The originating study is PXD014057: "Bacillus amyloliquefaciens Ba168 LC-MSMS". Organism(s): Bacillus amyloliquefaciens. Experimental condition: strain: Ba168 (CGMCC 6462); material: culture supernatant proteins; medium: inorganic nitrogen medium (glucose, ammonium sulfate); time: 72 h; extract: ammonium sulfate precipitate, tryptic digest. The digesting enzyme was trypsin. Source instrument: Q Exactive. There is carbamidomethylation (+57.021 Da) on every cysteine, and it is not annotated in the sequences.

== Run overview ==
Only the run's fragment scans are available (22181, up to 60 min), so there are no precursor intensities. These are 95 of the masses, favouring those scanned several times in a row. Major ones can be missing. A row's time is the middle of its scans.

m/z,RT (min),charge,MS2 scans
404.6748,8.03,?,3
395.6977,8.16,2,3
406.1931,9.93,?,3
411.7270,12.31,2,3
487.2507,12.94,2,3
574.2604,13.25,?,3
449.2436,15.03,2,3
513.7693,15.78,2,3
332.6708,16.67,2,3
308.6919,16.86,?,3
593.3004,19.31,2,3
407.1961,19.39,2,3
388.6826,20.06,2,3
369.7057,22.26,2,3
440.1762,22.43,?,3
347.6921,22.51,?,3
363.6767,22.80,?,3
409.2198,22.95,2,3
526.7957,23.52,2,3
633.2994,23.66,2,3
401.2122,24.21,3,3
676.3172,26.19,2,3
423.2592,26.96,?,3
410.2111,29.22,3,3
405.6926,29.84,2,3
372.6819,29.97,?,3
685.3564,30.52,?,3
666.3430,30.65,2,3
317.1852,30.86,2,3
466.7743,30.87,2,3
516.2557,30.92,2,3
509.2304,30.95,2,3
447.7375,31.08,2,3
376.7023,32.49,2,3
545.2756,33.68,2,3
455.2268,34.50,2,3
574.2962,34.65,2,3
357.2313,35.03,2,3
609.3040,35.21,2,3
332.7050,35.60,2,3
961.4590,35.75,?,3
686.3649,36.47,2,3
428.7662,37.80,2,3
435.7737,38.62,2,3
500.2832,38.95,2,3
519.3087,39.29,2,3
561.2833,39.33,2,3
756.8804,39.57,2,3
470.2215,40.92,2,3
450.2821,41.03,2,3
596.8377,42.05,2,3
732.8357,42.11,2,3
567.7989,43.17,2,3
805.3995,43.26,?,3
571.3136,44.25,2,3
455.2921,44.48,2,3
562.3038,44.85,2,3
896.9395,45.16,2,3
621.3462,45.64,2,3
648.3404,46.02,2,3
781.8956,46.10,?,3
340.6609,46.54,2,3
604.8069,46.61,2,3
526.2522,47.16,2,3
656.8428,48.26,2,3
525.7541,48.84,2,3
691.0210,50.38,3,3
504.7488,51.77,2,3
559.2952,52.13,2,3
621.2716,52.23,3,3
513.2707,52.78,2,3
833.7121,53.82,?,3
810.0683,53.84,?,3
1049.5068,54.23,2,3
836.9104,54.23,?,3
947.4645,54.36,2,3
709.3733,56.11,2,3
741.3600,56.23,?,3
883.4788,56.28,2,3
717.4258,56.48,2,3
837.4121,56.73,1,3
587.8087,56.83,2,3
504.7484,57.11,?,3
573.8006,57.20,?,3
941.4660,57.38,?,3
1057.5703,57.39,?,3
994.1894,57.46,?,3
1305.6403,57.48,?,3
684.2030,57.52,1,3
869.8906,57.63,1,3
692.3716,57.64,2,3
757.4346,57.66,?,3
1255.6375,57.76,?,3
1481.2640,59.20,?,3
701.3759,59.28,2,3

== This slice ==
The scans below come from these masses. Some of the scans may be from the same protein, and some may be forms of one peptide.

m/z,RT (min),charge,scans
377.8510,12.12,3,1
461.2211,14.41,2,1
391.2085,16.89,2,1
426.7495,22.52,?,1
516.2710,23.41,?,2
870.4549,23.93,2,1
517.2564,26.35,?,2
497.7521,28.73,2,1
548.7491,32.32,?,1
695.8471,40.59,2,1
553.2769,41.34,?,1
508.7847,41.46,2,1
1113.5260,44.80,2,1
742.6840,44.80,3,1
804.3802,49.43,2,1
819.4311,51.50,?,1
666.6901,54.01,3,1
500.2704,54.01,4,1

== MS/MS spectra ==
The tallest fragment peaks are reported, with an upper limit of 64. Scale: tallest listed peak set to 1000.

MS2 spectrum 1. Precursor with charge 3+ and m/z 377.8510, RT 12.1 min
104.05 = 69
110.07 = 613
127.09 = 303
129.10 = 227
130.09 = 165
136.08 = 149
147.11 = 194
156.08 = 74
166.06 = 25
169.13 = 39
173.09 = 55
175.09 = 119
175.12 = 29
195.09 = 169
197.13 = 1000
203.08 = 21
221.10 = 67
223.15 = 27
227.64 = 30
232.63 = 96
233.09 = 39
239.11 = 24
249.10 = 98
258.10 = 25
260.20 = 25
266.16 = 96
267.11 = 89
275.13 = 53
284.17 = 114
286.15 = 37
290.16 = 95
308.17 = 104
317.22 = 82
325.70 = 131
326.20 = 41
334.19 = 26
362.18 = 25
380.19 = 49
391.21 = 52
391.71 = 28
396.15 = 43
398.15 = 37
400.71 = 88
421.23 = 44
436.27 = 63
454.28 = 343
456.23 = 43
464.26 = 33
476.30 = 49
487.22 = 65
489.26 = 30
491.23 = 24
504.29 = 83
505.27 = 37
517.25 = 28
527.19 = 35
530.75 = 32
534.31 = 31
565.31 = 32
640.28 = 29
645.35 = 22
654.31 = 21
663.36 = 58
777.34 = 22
Peak annotations: 104.05 -> imm(M) | 110.07 -> imm(H) | 129.10 -> y1-18 | 130.09 -> y1-17 | 147.11 -> y1 | 175.09 -> a2 | 203.08 -> b2 | 266.16 -> y2-18 | 284.17 -> y2 | 362.18 -> int(HEI-18) | 380.19 -> int(HEI) | 391.71 -> y6-18(2+) | 396.15 -> int(EHE) | 398.15 -> int(MEH) | 400.71 -> y6(2+) | 421.23 -> y3 | 456.23 -> y7-18(2+) | 517.25 -> int(HEIH) | 527.19 -> int(MEHE) | 530.75 -> y8(2+) | 534.31 -> y4 | 645.35 -> y5-18 | 663.36 -> y5
Putative peptide: AMEHEIHHK (confidence 99%)
Protein: DinB family protein (PV946_10230, A0AAP3YEB3)

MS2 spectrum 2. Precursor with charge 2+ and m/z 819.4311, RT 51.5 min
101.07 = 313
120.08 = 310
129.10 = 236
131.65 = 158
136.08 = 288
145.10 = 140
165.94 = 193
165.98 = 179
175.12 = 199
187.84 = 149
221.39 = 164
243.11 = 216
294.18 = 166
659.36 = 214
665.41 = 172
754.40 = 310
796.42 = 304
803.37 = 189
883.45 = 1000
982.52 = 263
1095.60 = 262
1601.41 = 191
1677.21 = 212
Peak annotations: 101.07 -> imm(Q) | 120.08 -> imm(F) | 145.10 -> a2 | 175.12 -> y1 | 243.11 -> int(QN) | 659.36 -> y5 | 796.42 -> y6 | 883.45 -> y7 | 982.52 -> y8 | 1095.60 -> y9
Putative peptide: TAQNQLVSHFLSHR (confidence 90%)
Protein: DinB family protein (PV946_10230, A0AAP3YEB3)

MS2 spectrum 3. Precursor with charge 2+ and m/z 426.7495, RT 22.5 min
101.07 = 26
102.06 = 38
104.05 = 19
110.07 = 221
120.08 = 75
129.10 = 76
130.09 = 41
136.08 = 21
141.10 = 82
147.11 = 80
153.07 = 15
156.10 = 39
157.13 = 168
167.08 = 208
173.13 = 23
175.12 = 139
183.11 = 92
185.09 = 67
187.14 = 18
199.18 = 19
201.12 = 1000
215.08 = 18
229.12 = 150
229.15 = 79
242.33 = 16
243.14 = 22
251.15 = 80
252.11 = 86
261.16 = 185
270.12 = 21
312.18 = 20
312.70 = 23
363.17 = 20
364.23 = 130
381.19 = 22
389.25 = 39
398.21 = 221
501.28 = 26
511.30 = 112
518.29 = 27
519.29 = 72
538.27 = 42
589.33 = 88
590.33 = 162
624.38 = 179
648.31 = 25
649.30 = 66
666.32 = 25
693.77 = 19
Peak annotations: 110.07 -> imm(H) | 129.10 -> y1-18 | 130.09 -> y1-17 | 147.11 -> y1 | 201.12 -> a2 | 229.12 -> b2 | 243.14 -> y2-18 | 251.15 -> int(LH) | 252.11 -> int(HN) | 261.16 -> y2 | 312.70 -> y5(2+) | 364.23 -> int(LLH) | 381.19 -> y3-17 | 398.21 -> y3 | 511.30 -> y4 | 624.38 -> y5
Putative peptide: DILLHNK (confidence 98%)
Protein: Prephenate dehydrogenase (tyrA, A2RH56)

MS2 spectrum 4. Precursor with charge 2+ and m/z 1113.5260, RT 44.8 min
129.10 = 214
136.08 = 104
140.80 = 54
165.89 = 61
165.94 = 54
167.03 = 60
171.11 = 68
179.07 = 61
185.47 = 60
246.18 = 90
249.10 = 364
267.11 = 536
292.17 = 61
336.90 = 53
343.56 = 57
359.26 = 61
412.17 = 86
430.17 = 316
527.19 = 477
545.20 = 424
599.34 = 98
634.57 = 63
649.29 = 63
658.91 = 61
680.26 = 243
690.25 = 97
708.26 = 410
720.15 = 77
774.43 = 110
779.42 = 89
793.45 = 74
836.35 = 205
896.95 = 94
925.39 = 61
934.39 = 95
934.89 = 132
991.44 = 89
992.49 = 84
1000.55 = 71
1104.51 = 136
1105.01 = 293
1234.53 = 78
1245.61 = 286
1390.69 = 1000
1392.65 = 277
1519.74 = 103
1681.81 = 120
Peak annotations: 129.10 -> y1-18 | 136.08 -> imm(Y) | 246.18 -> y2 | 249.10 -> b2-18 | 267.11 -> b2 | 292.17 -> int(YK) | 359.26 -> y3 | 412.17 -> b3-18 | 430.17 -> b3 | 527.19 -> b4-18 | 545.20 -> b4 | 599.34 -> y5-17 | 680.26 -> a5 | 690.25 -> b5-18 | 708.26 -> b5 | 774.43 -> y7 | 836.35 -> b6 | 925.39 -> b16-18(2+) | 934.39 -> b16(2+) | 934.89 -> b16(2+)+i | 1104.51 -> parent-18(2+) | 1105.01 -> parent-17(2+) | 1234.53 -> b10 | 1390.69 -> y13 | 1681.81 -> y15
Putative peptide: EHYDYKPAETSMSAQELVK (confidence 99%)
Protein: DinB family protein (PV946_10230, A0AAP3YEB3)

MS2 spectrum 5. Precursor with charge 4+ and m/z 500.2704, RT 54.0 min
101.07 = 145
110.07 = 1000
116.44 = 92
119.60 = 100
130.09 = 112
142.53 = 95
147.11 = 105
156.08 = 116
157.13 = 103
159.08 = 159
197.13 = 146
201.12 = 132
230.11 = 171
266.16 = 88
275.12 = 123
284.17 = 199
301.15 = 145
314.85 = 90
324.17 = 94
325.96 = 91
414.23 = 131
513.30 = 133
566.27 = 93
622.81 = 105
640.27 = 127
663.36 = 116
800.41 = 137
Against scan 1, the neutral mass is about 866.52 Da heavier. The peaks in common include that scan's y1, y2 and y5.
Peak annotations: 101.07 -> imm(Q) | 110.07 -> imm(H) | 130.09 -> y1-17 | 147.11 -> y1 | 159.08 -> int(TG) | 201.12 -> b2 | 230.11 -> int(TGA) | 266.16 -> y2-18 | 275.12 -> int(HH) | 284.17 -> y2 | 301.15 -> int(TGAA) | 513.30 -> b6 | 566.27 -> y9(2+) | 622.81 -> y10(2+) | 663.36 -> y5 | 800.41 -> y6
Putative peptide: VTGAALLQLAMEHEIHHK (confidence 90%)
Protein: DinB family protein (PV946_10230, A0AAP3YEB3)

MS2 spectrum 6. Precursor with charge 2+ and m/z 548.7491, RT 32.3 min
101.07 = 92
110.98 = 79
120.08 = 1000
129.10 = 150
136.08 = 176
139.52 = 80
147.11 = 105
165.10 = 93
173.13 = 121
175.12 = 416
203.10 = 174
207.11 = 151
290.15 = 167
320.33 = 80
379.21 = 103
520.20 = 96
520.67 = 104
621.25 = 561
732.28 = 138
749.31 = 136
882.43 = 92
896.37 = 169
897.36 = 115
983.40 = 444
Peak annotations: 101.07 -> imm(Q) | 120.08 -> imm(F) | 173.13 -> a2 | 175.12 -> y1 | 290.15 -> y2 | 520.20 -> y4 | 621.25 -> y5 | 732.28 -> y6-17 | 749.31 -> y6 | 896.37 -> y7 | 983.40 -> y8
Putative peptide: ISFQTDDDR (confidence 99%)
Protein: Prephenate dehydrogenase (tyrA, A2RH56)

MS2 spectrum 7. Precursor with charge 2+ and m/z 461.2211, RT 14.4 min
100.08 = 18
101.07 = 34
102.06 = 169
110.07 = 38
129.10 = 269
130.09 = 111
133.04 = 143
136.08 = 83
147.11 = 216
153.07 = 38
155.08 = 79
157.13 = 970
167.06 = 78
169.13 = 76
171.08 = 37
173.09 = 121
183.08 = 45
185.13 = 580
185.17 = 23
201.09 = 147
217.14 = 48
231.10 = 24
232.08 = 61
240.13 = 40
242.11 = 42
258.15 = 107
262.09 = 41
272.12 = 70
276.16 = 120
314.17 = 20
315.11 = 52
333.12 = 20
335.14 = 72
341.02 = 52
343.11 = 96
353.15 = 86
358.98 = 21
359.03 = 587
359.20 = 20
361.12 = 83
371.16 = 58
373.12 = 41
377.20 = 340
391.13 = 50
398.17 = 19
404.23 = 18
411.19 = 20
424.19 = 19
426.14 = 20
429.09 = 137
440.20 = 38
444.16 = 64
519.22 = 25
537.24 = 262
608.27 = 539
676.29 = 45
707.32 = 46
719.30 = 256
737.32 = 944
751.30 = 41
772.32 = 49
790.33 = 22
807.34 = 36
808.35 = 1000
Peak annotations: 102.06 -> imm(E) | 129.10 -> y1-18 | 130.09 -> y1-17 | 133.04 -> imm(C(cam)) | 147.11 -> y1 | 157.13 -> a2 | 173.09 -> int(AE-28) | 183.08 -> int(AE-18) | 185.13 -> b2 | 201.09 -> int(AE) | 231.10 -> int(TE) | 232.08 -> int(AC) | 258.15 -> y2-18 | 262.09 -> int(CT) | 272.12 -> int(AEA) | 276.16 -> y2 | 314.17 -> b3 | 315.11 -> int(ACT-18) | 333.12 -> int(ACT) | 343.11 -> int(EAC-18) | 359.20 -> y3-18 | 361.12 -> int(EAC) | 373.12 -> int(CTE-18) | 377.20 -> y3 | 391.13 -> int(CTE) | 519.22 -> y4-18 | 537.24 -> y4 | 608.27 -> y5 | 719.30 -> y6-18 | 737.32 -> y6 | 790.33 -> y7-18 | 808.35 -> y7
Putative peptide: LAEACTEK (confidence 99%)
Protein: DinB family protein (PV946_10230, A0AAP3YEB3)

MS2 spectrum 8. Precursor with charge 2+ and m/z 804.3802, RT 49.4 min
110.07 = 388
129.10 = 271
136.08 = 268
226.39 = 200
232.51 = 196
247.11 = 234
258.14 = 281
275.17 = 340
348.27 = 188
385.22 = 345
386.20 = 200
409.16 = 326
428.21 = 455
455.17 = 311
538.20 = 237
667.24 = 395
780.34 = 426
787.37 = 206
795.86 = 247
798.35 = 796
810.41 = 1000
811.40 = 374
Peak annotations: 110.07 -> imm(H) | 129.10 -> y1-18 | 136.08 -> imm(Y) | 258.14 -> y2-17 | 275.17 -> y2 | 386.20 -> y3-17 | 455.17 -> b4 | 538.20 -> b5-18 | 667.24 -> b6-18 | 780.34 -> b7-18 | 795.86 -> parent-17(2+) | 798.35 -> b7 | 810.41 -> y6
Putative peptide: EMGHTELPFYQQK (confidence 90%)
Protein: DinB family protein (PV946_10230, A0AAP3YEB3)

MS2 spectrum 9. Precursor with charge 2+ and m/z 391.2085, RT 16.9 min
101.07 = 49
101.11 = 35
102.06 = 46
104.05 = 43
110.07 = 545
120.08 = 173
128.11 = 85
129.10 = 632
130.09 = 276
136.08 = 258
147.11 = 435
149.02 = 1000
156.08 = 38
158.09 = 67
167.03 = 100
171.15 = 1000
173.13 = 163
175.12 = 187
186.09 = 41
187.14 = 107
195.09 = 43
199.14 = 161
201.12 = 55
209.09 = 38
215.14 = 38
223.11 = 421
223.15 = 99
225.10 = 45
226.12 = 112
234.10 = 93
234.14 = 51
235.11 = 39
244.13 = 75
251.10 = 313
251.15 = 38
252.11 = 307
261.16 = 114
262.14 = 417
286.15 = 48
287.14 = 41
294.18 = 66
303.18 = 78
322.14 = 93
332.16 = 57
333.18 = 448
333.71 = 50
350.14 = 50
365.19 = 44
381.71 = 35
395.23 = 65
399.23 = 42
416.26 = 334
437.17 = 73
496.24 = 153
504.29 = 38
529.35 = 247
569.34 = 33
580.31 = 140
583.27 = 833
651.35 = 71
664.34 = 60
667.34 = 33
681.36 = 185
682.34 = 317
Peak annotations: 101.11 -> imm(K) | 129.10 -> y1-18 | 130.09 -> y1-17 | 136.08 -> imm(Y) | 147.11 -> y1 | 171.15 -> a2 | 199.14 -> b2 | 244.13 -> y2-18 | 262.14 -> y2 | 322.14 -> int(SYA) | 333.18 -> y3 | 350.14 -> int(YAD) | 437.17 -> int(SYAD) | 496.24 -> y4 | 583.27 -> y5 | 682.34 -> y6
Putative peptide: VVSYADK (confidence 99%)
Protein: Prephenate dehydrogenase (tyrA, A2RH56)

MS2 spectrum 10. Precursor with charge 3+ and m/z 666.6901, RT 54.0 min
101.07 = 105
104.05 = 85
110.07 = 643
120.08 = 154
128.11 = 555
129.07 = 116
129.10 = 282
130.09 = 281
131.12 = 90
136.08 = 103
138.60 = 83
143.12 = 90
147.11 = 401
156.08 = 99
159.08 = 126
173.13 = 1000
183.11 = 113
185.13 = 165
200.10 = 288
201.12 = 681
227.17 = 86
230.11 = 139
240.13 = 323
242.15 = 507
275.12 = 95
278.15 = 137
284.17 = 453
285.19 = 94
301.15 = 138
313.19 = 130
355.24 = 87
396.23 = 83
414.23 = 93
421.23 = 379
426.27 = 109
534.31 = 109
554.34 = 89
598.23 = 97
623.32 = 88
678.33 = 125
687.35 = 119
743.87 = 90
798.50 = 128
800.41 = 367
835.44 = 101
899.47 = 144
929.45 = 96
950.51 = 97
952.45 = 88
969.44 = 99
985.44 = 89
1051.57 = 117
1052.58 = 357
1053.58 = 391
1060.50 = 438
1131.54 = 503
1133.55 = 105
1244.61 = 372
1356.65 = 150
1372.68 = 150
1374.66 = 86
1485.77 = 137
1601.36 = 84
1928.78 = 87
Same neutral mass as scan 5, in a different charge state and at about the same time. The peaks in common include scan 5's b2, y1, y2 and y6.
Peak annotations: 101.07 -> imm(Q) | 104.05 -> imm(M) | 110.07 -> imm(H) | 129.07 -> int(GA) | 129.10 -> y1-18 | 130.09 -> y1-17 | 147.11 -> y1 | 159.08 -> int(TG) | 173.13 -> a2 | 183.11 -> b2-18 | 185.13 -> int(AL) | 200.10 -> int(GAA) | 201.12 -> b2 | 227.17 -> int(LL) | 230.11 -> int(TGA) | 240.13 -> b3-18 | 242.15 -> int(LQ) | 275.12 -> int(HH) | 284.17 -> y2 | 301.15 -> int(TGAA) | 313.19 -> int(QLA) | 355.24 -> int(LLQ) | 421.23 -> y3 | 426.27 -> int(ALLQ) | 534.31 -> y4 | 678.33 -> y11-17(2+) | 800.41 -> y6 | 835.44 -> y14(2+) | 899.47 -> y16(2+) | 929.45 -> y7 | 1052.58 -> b11-17 | 1053.58 -> b11-17+i | 1060.50 -> y8 | 1131.54 -> y9 | 1244.61 -> y10 | 1372.68 -> y11 | 1485.77 -> y12
Putative peptide: VTGAALLQLAMEHEIHHK (confidence 99%)
Protein: DinB family protein (PV946_10230, A0AAP3YEB3)

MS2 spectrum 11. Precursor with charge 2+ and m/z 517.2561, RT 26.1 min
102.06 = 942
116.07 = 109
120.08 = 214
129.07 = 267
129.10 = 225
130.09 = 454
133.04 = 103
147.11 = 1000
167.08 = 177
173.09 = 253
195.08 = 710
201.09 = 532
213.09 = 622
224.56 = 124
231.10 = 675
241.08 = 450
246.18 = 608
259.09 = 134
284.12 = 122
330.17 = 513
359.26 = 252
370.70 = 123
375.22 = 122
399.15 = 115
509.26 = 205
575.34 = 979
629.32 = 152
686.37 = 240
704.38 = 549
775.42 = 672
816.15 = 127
Peak annotations: 102.06 -> a1 | 129.10 -> y1-18 | 130.09 -> y1-17 | 147.11 -> y1 | 173.09 -> int(EA-28) | 201.09 -> int(EA) | 231.10 -> a2 | 241.08 -> b2-18 | 246.18 -> y2 | 259.09 -> b2 | 330.17 -> int(TDL) | 359.26 -> y3 | 575.34 -> y5 | 686.37 -> y6-18 | 704.38 -> y6 | 775.42 -> y7
Putative peptide: EEAETDLVK (confidence 99%)
Protein: DinB family protein (PV946_10230, A0AAP3YEB3)

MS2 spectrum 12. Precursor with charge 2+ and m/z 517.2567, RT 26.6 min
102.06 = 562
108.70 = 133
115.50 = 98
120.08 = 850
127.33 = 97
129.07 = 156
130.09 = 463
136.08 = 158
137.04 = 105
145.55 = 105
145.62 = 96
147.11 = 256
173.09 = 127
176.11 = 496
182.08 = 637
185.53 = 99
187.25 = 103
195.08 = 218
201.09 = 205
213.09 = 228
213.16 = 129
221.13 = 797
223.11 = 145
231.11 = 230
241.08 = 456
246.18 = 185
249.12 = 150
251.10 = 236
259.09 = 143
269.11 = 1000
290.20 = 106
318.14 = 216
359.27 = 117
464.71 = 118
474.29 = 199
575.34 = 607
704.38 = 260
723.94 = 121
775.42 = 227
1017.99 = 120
Same precursor as scan 11. Recurring here: that scan's b2, y1, y2, y3, y5, y6 and y7.
Peak annotations: 102.06 -> a1 | 130.09 -> y1-17 | 147.11 -> y1 | 241.08 -> b2-18 | 246.18 -> y2 | 259.09 -> b2 | 359.27 -> y3 | 474.29 -> y4 | 575.34 -> y5 | 704.38 -> y6 | 775.42 -> y7
Putative peptide: EEAETDLVK (confidence 99%)
Protein: DinB family protein (PV946_10230, A0AAP3YEB3)

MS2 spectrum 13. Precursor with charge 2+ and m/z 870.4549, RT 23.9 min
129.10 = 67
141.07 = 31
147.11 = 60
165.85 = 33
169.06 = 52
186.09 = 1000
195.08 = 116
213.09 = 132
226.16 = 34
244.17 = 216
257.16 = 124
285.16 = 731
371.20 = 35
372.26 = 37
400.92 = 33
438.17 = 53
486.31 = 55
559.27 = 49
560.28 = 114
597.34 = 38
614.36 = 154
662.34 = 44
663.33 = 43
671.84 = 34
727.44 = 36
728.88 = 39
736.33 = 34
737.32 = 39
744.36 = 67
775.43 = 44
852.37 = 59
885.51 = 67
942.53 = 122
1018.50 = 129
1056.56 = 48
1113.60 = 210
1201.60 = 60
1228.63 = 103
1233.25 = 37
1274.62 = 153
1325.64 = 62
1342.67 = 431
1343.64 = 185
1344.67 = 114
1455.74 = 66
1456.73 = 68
Peak annotations: 129.10 -> y1-18 | 147.11 -> y1 | 169.06 -> b2-17 | 186.09 -> b2 | 226.16 -> y2-18 | 244.17 -> y2 | 257.16 -> a3 | 285.16 -> b3 | 371.20 -> int(QNK) | 372.26 -> y3 | 486.31 -> y4 | 597.34 -> y5-17 | 614.36 -> y5 | 663.33 -> y13-17(2+) | 671.84 -> y13(2+) | 727.44 -> y6 | 885.51 -> y8 | 942.53 -> y9 | 1113.60 -> y11 | 1228.63 -> y12 | 1325.64 -> y13-17 | 1342.67 -> y13 | 1455.74 -> y14
Putative peptide: ANVINDGNGSAIQNKPK (confidence 99%)
Protein: DinB family protein (PV946_10230, A0AAP3YEB3)

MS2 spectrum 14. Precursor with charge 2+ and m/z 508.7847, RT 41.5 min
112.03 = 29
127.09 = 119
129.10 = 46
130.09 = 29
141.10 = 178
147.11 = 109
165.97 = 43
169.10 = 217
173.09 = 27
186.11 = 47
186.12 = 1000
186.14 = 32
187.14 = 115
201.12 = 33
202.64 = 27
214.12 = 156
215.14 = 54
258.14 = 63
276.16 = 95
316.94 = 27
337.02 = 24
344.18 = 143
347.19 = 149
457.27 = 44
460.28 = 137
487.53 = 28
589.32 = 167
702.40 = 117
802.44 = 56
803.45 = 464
Peak annotations: 129.10 -> y1-18 | 130.09 -> y1-17 | 147.11 -> y1 | 186.12 -> a2 | 187.14 -> int(TI-28) | 201.12 -> int(VT) | 214.12 -> b2 | 215.14 -> int(TI) | 258.14 -> y2-18 | 276.16 -> y2 | 344.18 -> int(TIE) | 347.19 -> y3 | 460.28 -> y4 | 589.32 -> y5 | 702.40 -> y6 | 803.45 -> y7
Putative peptide: NVTIELAEK (confidence 99%)
Protein: DinB family protein (PV946_10230, A0AAP3YEB3)

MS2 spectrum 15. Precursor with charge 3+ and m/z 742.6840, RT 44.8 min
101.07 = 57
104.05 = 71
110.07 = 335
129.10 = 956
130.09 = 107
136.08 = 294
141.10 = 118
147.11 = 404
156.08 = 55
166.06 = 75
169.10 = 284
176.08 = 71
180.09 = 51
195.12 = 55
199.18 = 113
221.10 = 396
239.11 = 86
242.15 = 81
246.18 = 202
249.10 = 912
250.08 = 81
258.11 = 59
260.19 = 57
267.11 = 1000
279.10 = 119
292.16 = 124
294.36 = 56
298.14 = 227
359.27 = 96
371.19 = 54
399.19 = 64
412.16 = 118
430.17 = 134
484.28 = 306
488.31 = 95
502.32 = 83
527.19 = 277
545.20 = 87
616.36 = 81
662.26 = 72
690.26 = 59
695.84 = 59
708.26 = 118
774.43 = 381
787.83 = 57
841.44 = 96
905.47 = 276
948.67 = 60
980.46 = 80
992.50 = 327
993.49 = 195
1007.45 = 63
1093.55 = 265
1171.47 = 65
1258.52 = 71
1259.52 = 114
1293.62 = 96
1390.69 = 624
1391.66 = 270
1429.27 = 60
The same neutral mass as scan 4, in a different charge state and at about the same time. Recurring here: that scan's b2, b3, b4, b5, y2, y3, y7 and y13.
Peak annotations: 101.07 -> imm(Q) | 104.05 -> imm(M) | 110.07 -> imm(H) | 129.10 -> y1-18 | 130.09 -> y1-17 | 136.08 -> imm(Y) | 141.10 -> int(PA-28) | 147.11 -> y1 | 169.10 -> int(PA) | 239.11 -> a2 | 246.18 -> y2 | 249.10 -> b2-18 | 267.11 -> b2 | 279.10 -> int(YD) | 292.16 -> int(YK) | 298.14 -> int(PAE) | 359.27 -> y3 | 399.19 -> int(PAET) | 412.16 -> b3-18 | 430.17 -> b3 | 488.31 -> y4 | 527.19 -> b4-18 | 545.20 -> b4 | 616.36 -> y5 | 690.26 -> b5-18 | 695.84 -> y13(2+) | 708.26 -> b5 | 774.43 -> y7 | 841.44 -> y15(2+) | 905.47 -> y8 | 980.46 -> y17(2+) | 992.50 -> y9 | 1093.55 -> y10 | 1293.62 -> y12 | 1390.69 -> y13
Putative peptide: EHYDYKPAETSMSAQELVK (confidence 99%)
Protein: DinB family protein (PV946_10230, A0AAP3YEB3)

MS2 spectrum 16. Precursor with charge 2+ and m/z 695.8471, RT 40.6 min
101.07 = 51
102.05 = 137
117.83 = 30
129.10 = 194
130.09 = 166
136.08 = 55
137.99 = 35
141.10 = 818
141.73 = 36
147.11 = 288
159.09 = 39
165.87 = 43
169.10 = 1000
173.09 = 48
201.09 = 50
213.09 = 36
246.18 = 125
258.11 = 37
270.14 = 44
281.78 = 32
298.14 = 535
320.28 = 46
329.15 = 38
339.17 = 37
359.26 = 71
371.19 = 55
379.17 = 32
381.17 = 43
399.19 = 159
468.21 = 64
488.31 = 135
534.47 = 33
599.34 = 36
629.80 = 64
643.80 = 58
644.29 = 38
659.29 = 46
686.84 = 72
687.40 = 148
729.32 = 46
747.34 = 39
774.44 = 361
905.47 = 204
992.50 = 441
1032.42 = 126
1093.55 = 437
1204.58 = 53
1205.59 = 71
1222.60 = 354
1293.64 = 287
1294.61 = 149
Compared with scan 15, this peptide measures about 835.35 Da lighter. Shared peaks include that scan's y2, y3, y4, y7, y8, y9, y10 and y12.
Peak annotations: 101.07 -> imm(Q) | 102.05 -> imm(E) | 129.10 -> y1-18 | 130.09 -> y1-17 | 141.10 -> a2 | 147.11 -> y1 | 169.10 -> b2 | 173.09 -> int(AE-28) | 201.09 -> int(AE) | 246.18 -> y2 | 258.11 -> int(QE) | 270.14 -> a3 | 298.14 -> b3 | 329.15 -> int(AQE) | 359.26 -> y3 | 371.19 -> a4 | 381.17 -> b4-18 | 399.19 -> b4 | 468.21 -> b5-18 | 488.31 -> y4 | 599.34 -> y5-17 | 686.84 -> parent-18(2+) | 687.40 -> y6 | 774.44 -> y7 | 905.47 -> y8 | 992.50 -> y9 | 1032.42 -> b10 | 1093.55 -> y10 | 1204.58 -> y11-18 | 1222.60 -> y11 | 1293.64 -> y12
Putative peptide: PAETSMSAQELVK (confidence 99%)
Protein: DinB family protein (PV946_10230, A0AAP3YEB3)

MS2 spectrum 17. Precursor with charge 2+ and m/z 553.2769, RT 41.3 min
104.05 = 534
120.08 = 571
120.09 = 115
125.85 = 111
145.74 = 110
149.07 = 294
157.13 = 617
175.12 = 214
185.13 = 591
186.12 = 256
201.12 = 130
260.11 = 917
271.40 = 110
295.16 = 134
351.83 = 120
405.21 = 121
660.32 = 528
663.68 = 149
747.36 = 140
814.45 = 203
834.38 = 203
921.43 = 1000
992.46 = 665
Peak annotations: 104.05 -> imm(M) | 157.13 -> a2 | 175.12 -> y1 | 185.13 -> b2 | 660.32 -> y5 | 747.36 -> y6 | 834.38 -> y7 | 921.43 -> y8 | 992.46 -> y9
Putative peptide: IASSSPAMWR (confidence 99%)
Protein: Prephenate dehydrogenase (tyrA, A2RH56)

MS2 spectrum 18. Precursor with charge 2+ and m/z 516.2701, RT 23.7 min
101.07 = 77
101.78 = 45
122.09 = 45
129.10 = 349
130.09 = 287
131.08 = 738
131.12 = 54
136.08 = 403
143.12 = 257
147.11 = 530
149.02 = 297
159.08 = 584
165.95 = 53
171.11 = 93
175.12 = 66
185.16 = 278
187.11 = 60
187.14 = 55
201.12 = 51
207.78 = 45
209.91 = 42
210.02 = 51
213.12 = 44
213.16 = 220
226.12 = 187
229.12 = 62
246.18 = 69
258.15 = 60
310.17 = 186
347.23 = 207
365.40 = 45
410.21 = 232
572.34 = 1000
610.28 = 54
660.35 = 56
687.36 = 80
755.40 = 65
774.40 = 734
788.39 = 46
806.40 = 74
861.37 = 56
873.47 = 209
Peak annotations: 101.07 -> imm(Q) | 129.10 -> y1-18 | 130.09 -> y1-17 | 131.08 -> a2 | 143.12 -> int(AV-28) | 147.11 -> y1 | 159.08 -> b2 | 171.11 -> int(AV) | 187.11 -> int(VS) | 201.12 -> int(SL) | 226.12 -> int(PQ) | 258.15 -> b3 | 347.23 -> y3 | 572.34 -> y5 | 687.36 -> y6 | 774.40 -> y7 | 873.47 -> y8
Putative peptide: SAVSDPQSLK (confidence 99%)
Protein: Fumarylacetoacetate hydrolase family protein (PV946_11115, A0AAP3YEL3)

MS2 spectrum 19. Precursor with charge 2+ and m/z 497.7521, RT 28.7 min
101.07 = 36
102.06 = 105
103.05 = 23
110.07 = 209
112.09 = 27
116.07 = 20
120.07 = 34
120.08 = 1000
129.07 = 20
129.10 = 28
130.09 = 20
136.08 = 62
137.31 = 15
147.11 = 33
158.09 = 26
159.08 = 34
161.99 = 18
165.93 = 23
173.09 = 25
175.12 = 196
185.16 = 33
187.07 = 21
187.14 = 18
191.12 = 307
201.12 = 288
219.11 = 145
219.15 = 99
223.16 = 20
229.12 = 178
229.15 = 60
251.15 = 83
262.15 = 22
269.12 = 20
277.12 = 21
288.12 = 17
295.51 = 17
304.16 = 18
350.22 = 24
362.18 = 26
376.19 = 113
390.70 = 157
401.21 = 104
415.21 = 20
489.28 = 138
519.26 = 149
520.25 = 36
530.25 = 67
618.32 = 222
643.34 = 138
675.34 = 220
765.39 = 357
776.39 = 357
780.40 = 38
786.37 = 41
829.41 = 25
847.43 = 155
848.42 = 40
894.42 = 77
Peak annotations: 102.06 -> imm(E) | 112.09 -> imm(R-17) | 120.08 -> imm(F) | 158.09 -> y1-17 | 159.08 -> int(TG) | 173.09 -> int(AT) | 175.12 -> y1 | 187.07 -> int(GE) | 191.12 -> a2 | 219.11 -> b2 | 262.15 -> y2 | 288.12 -> int(TGE) | 376.19 -> y3 | 415.21 -> y8-18(2+) | 489.28 -> y4 | 618.32 -> y5 | 675.34 -> y6 | 776.39 -> y7 | 829.41 -> y8-18 | 847.43 -> y8
Putative peptide: FATGELNSR (confidence 99%)
Protein: Fumarylacetoacetate hydrolase family protein (PV946_11115, A0AAP3YEL3)

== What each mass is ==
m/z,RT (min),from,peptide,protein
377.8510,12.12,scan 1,AMEHEIHHK,DinB family protein (A0AAP3YEB3)
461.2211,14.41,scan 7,LAEACTEK,DinB family protein (A0AAP3YEB3)
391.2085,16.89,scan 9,VVSYADK,tyrA
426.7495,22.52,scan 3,DILLHNK,tyrA
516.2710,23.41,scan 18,SAVSDPQSLK,Fumarylacetoacetate hydrolase family protein (A0AAP3YEL3)
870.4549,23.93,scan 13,ANVINDGNGSAIQNKPK,DinB family protein (A0AAP3YEB3)
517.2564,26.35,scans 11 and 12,EEAETDLVK,DinB family protein (A0AAP3YEB3)
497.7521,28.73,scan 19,FATGELNSR,Fumarylacetoacetate hydrolase family protein (A0AAP3YEL3)
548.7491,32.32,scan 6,ISFQTDDDR,tyrA
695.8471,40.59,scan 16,PAETSMSAQELVK,DinB family protein (A0AAP3YEB3)
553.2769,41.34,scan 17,IASSSPAMWR,tyrA
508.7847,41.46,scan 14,NVTIELAEK,DinB family protein (A0AAP3YEB3)
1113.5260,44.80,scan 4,EHYDYKPAETSMSAQELVK,DinB family protein (A0AAP3YEB3)
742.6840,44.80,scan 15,EHYDYKPAETSMSAQELVK,DinB family protein (A0AAP3YEB3)
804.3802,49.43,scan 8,EMGHTELPFYQQK,DinB family protein (A0AAP3YEB3)
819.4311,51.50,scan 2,TAQNQLVSHFLSHR,DinB family protein (A0AAP3YEB3)
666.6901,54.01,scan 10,VTGAALLQLAMEHEIHHK,DinB family protein (A0AAP3YEB3)
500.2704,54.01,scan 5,VTGAALLQLAMEHEIHHK,DinB family protein (A0AAP3YEB3)

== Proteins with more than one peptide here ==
- Scans 1, 2, 4, 5, 7, 8, 10, 11, 12, 13, 14, 15 and 16: 10 peptides of DinB family protein (PV946_10230, A0AAP3YEB3). These scans cover residues 2-24, 28-46, 56-89, 116-133 and 142-154 of its 155 residues.
- Scans 3, 6, 9 and 17: 4 peptides of Prephenate dehydrogenase (tyrA, A2RH56). These scans cover residues 110-116, 232-248 and 348-356 of its 375 residues.
- Scans 18 and 19: 2 peptides of Fumarylacetoacetate hydrolase family protein (PV946_11115, A0AAP3YEL3). These scans cover residues 3-11 and 212-221 of its 301 residues.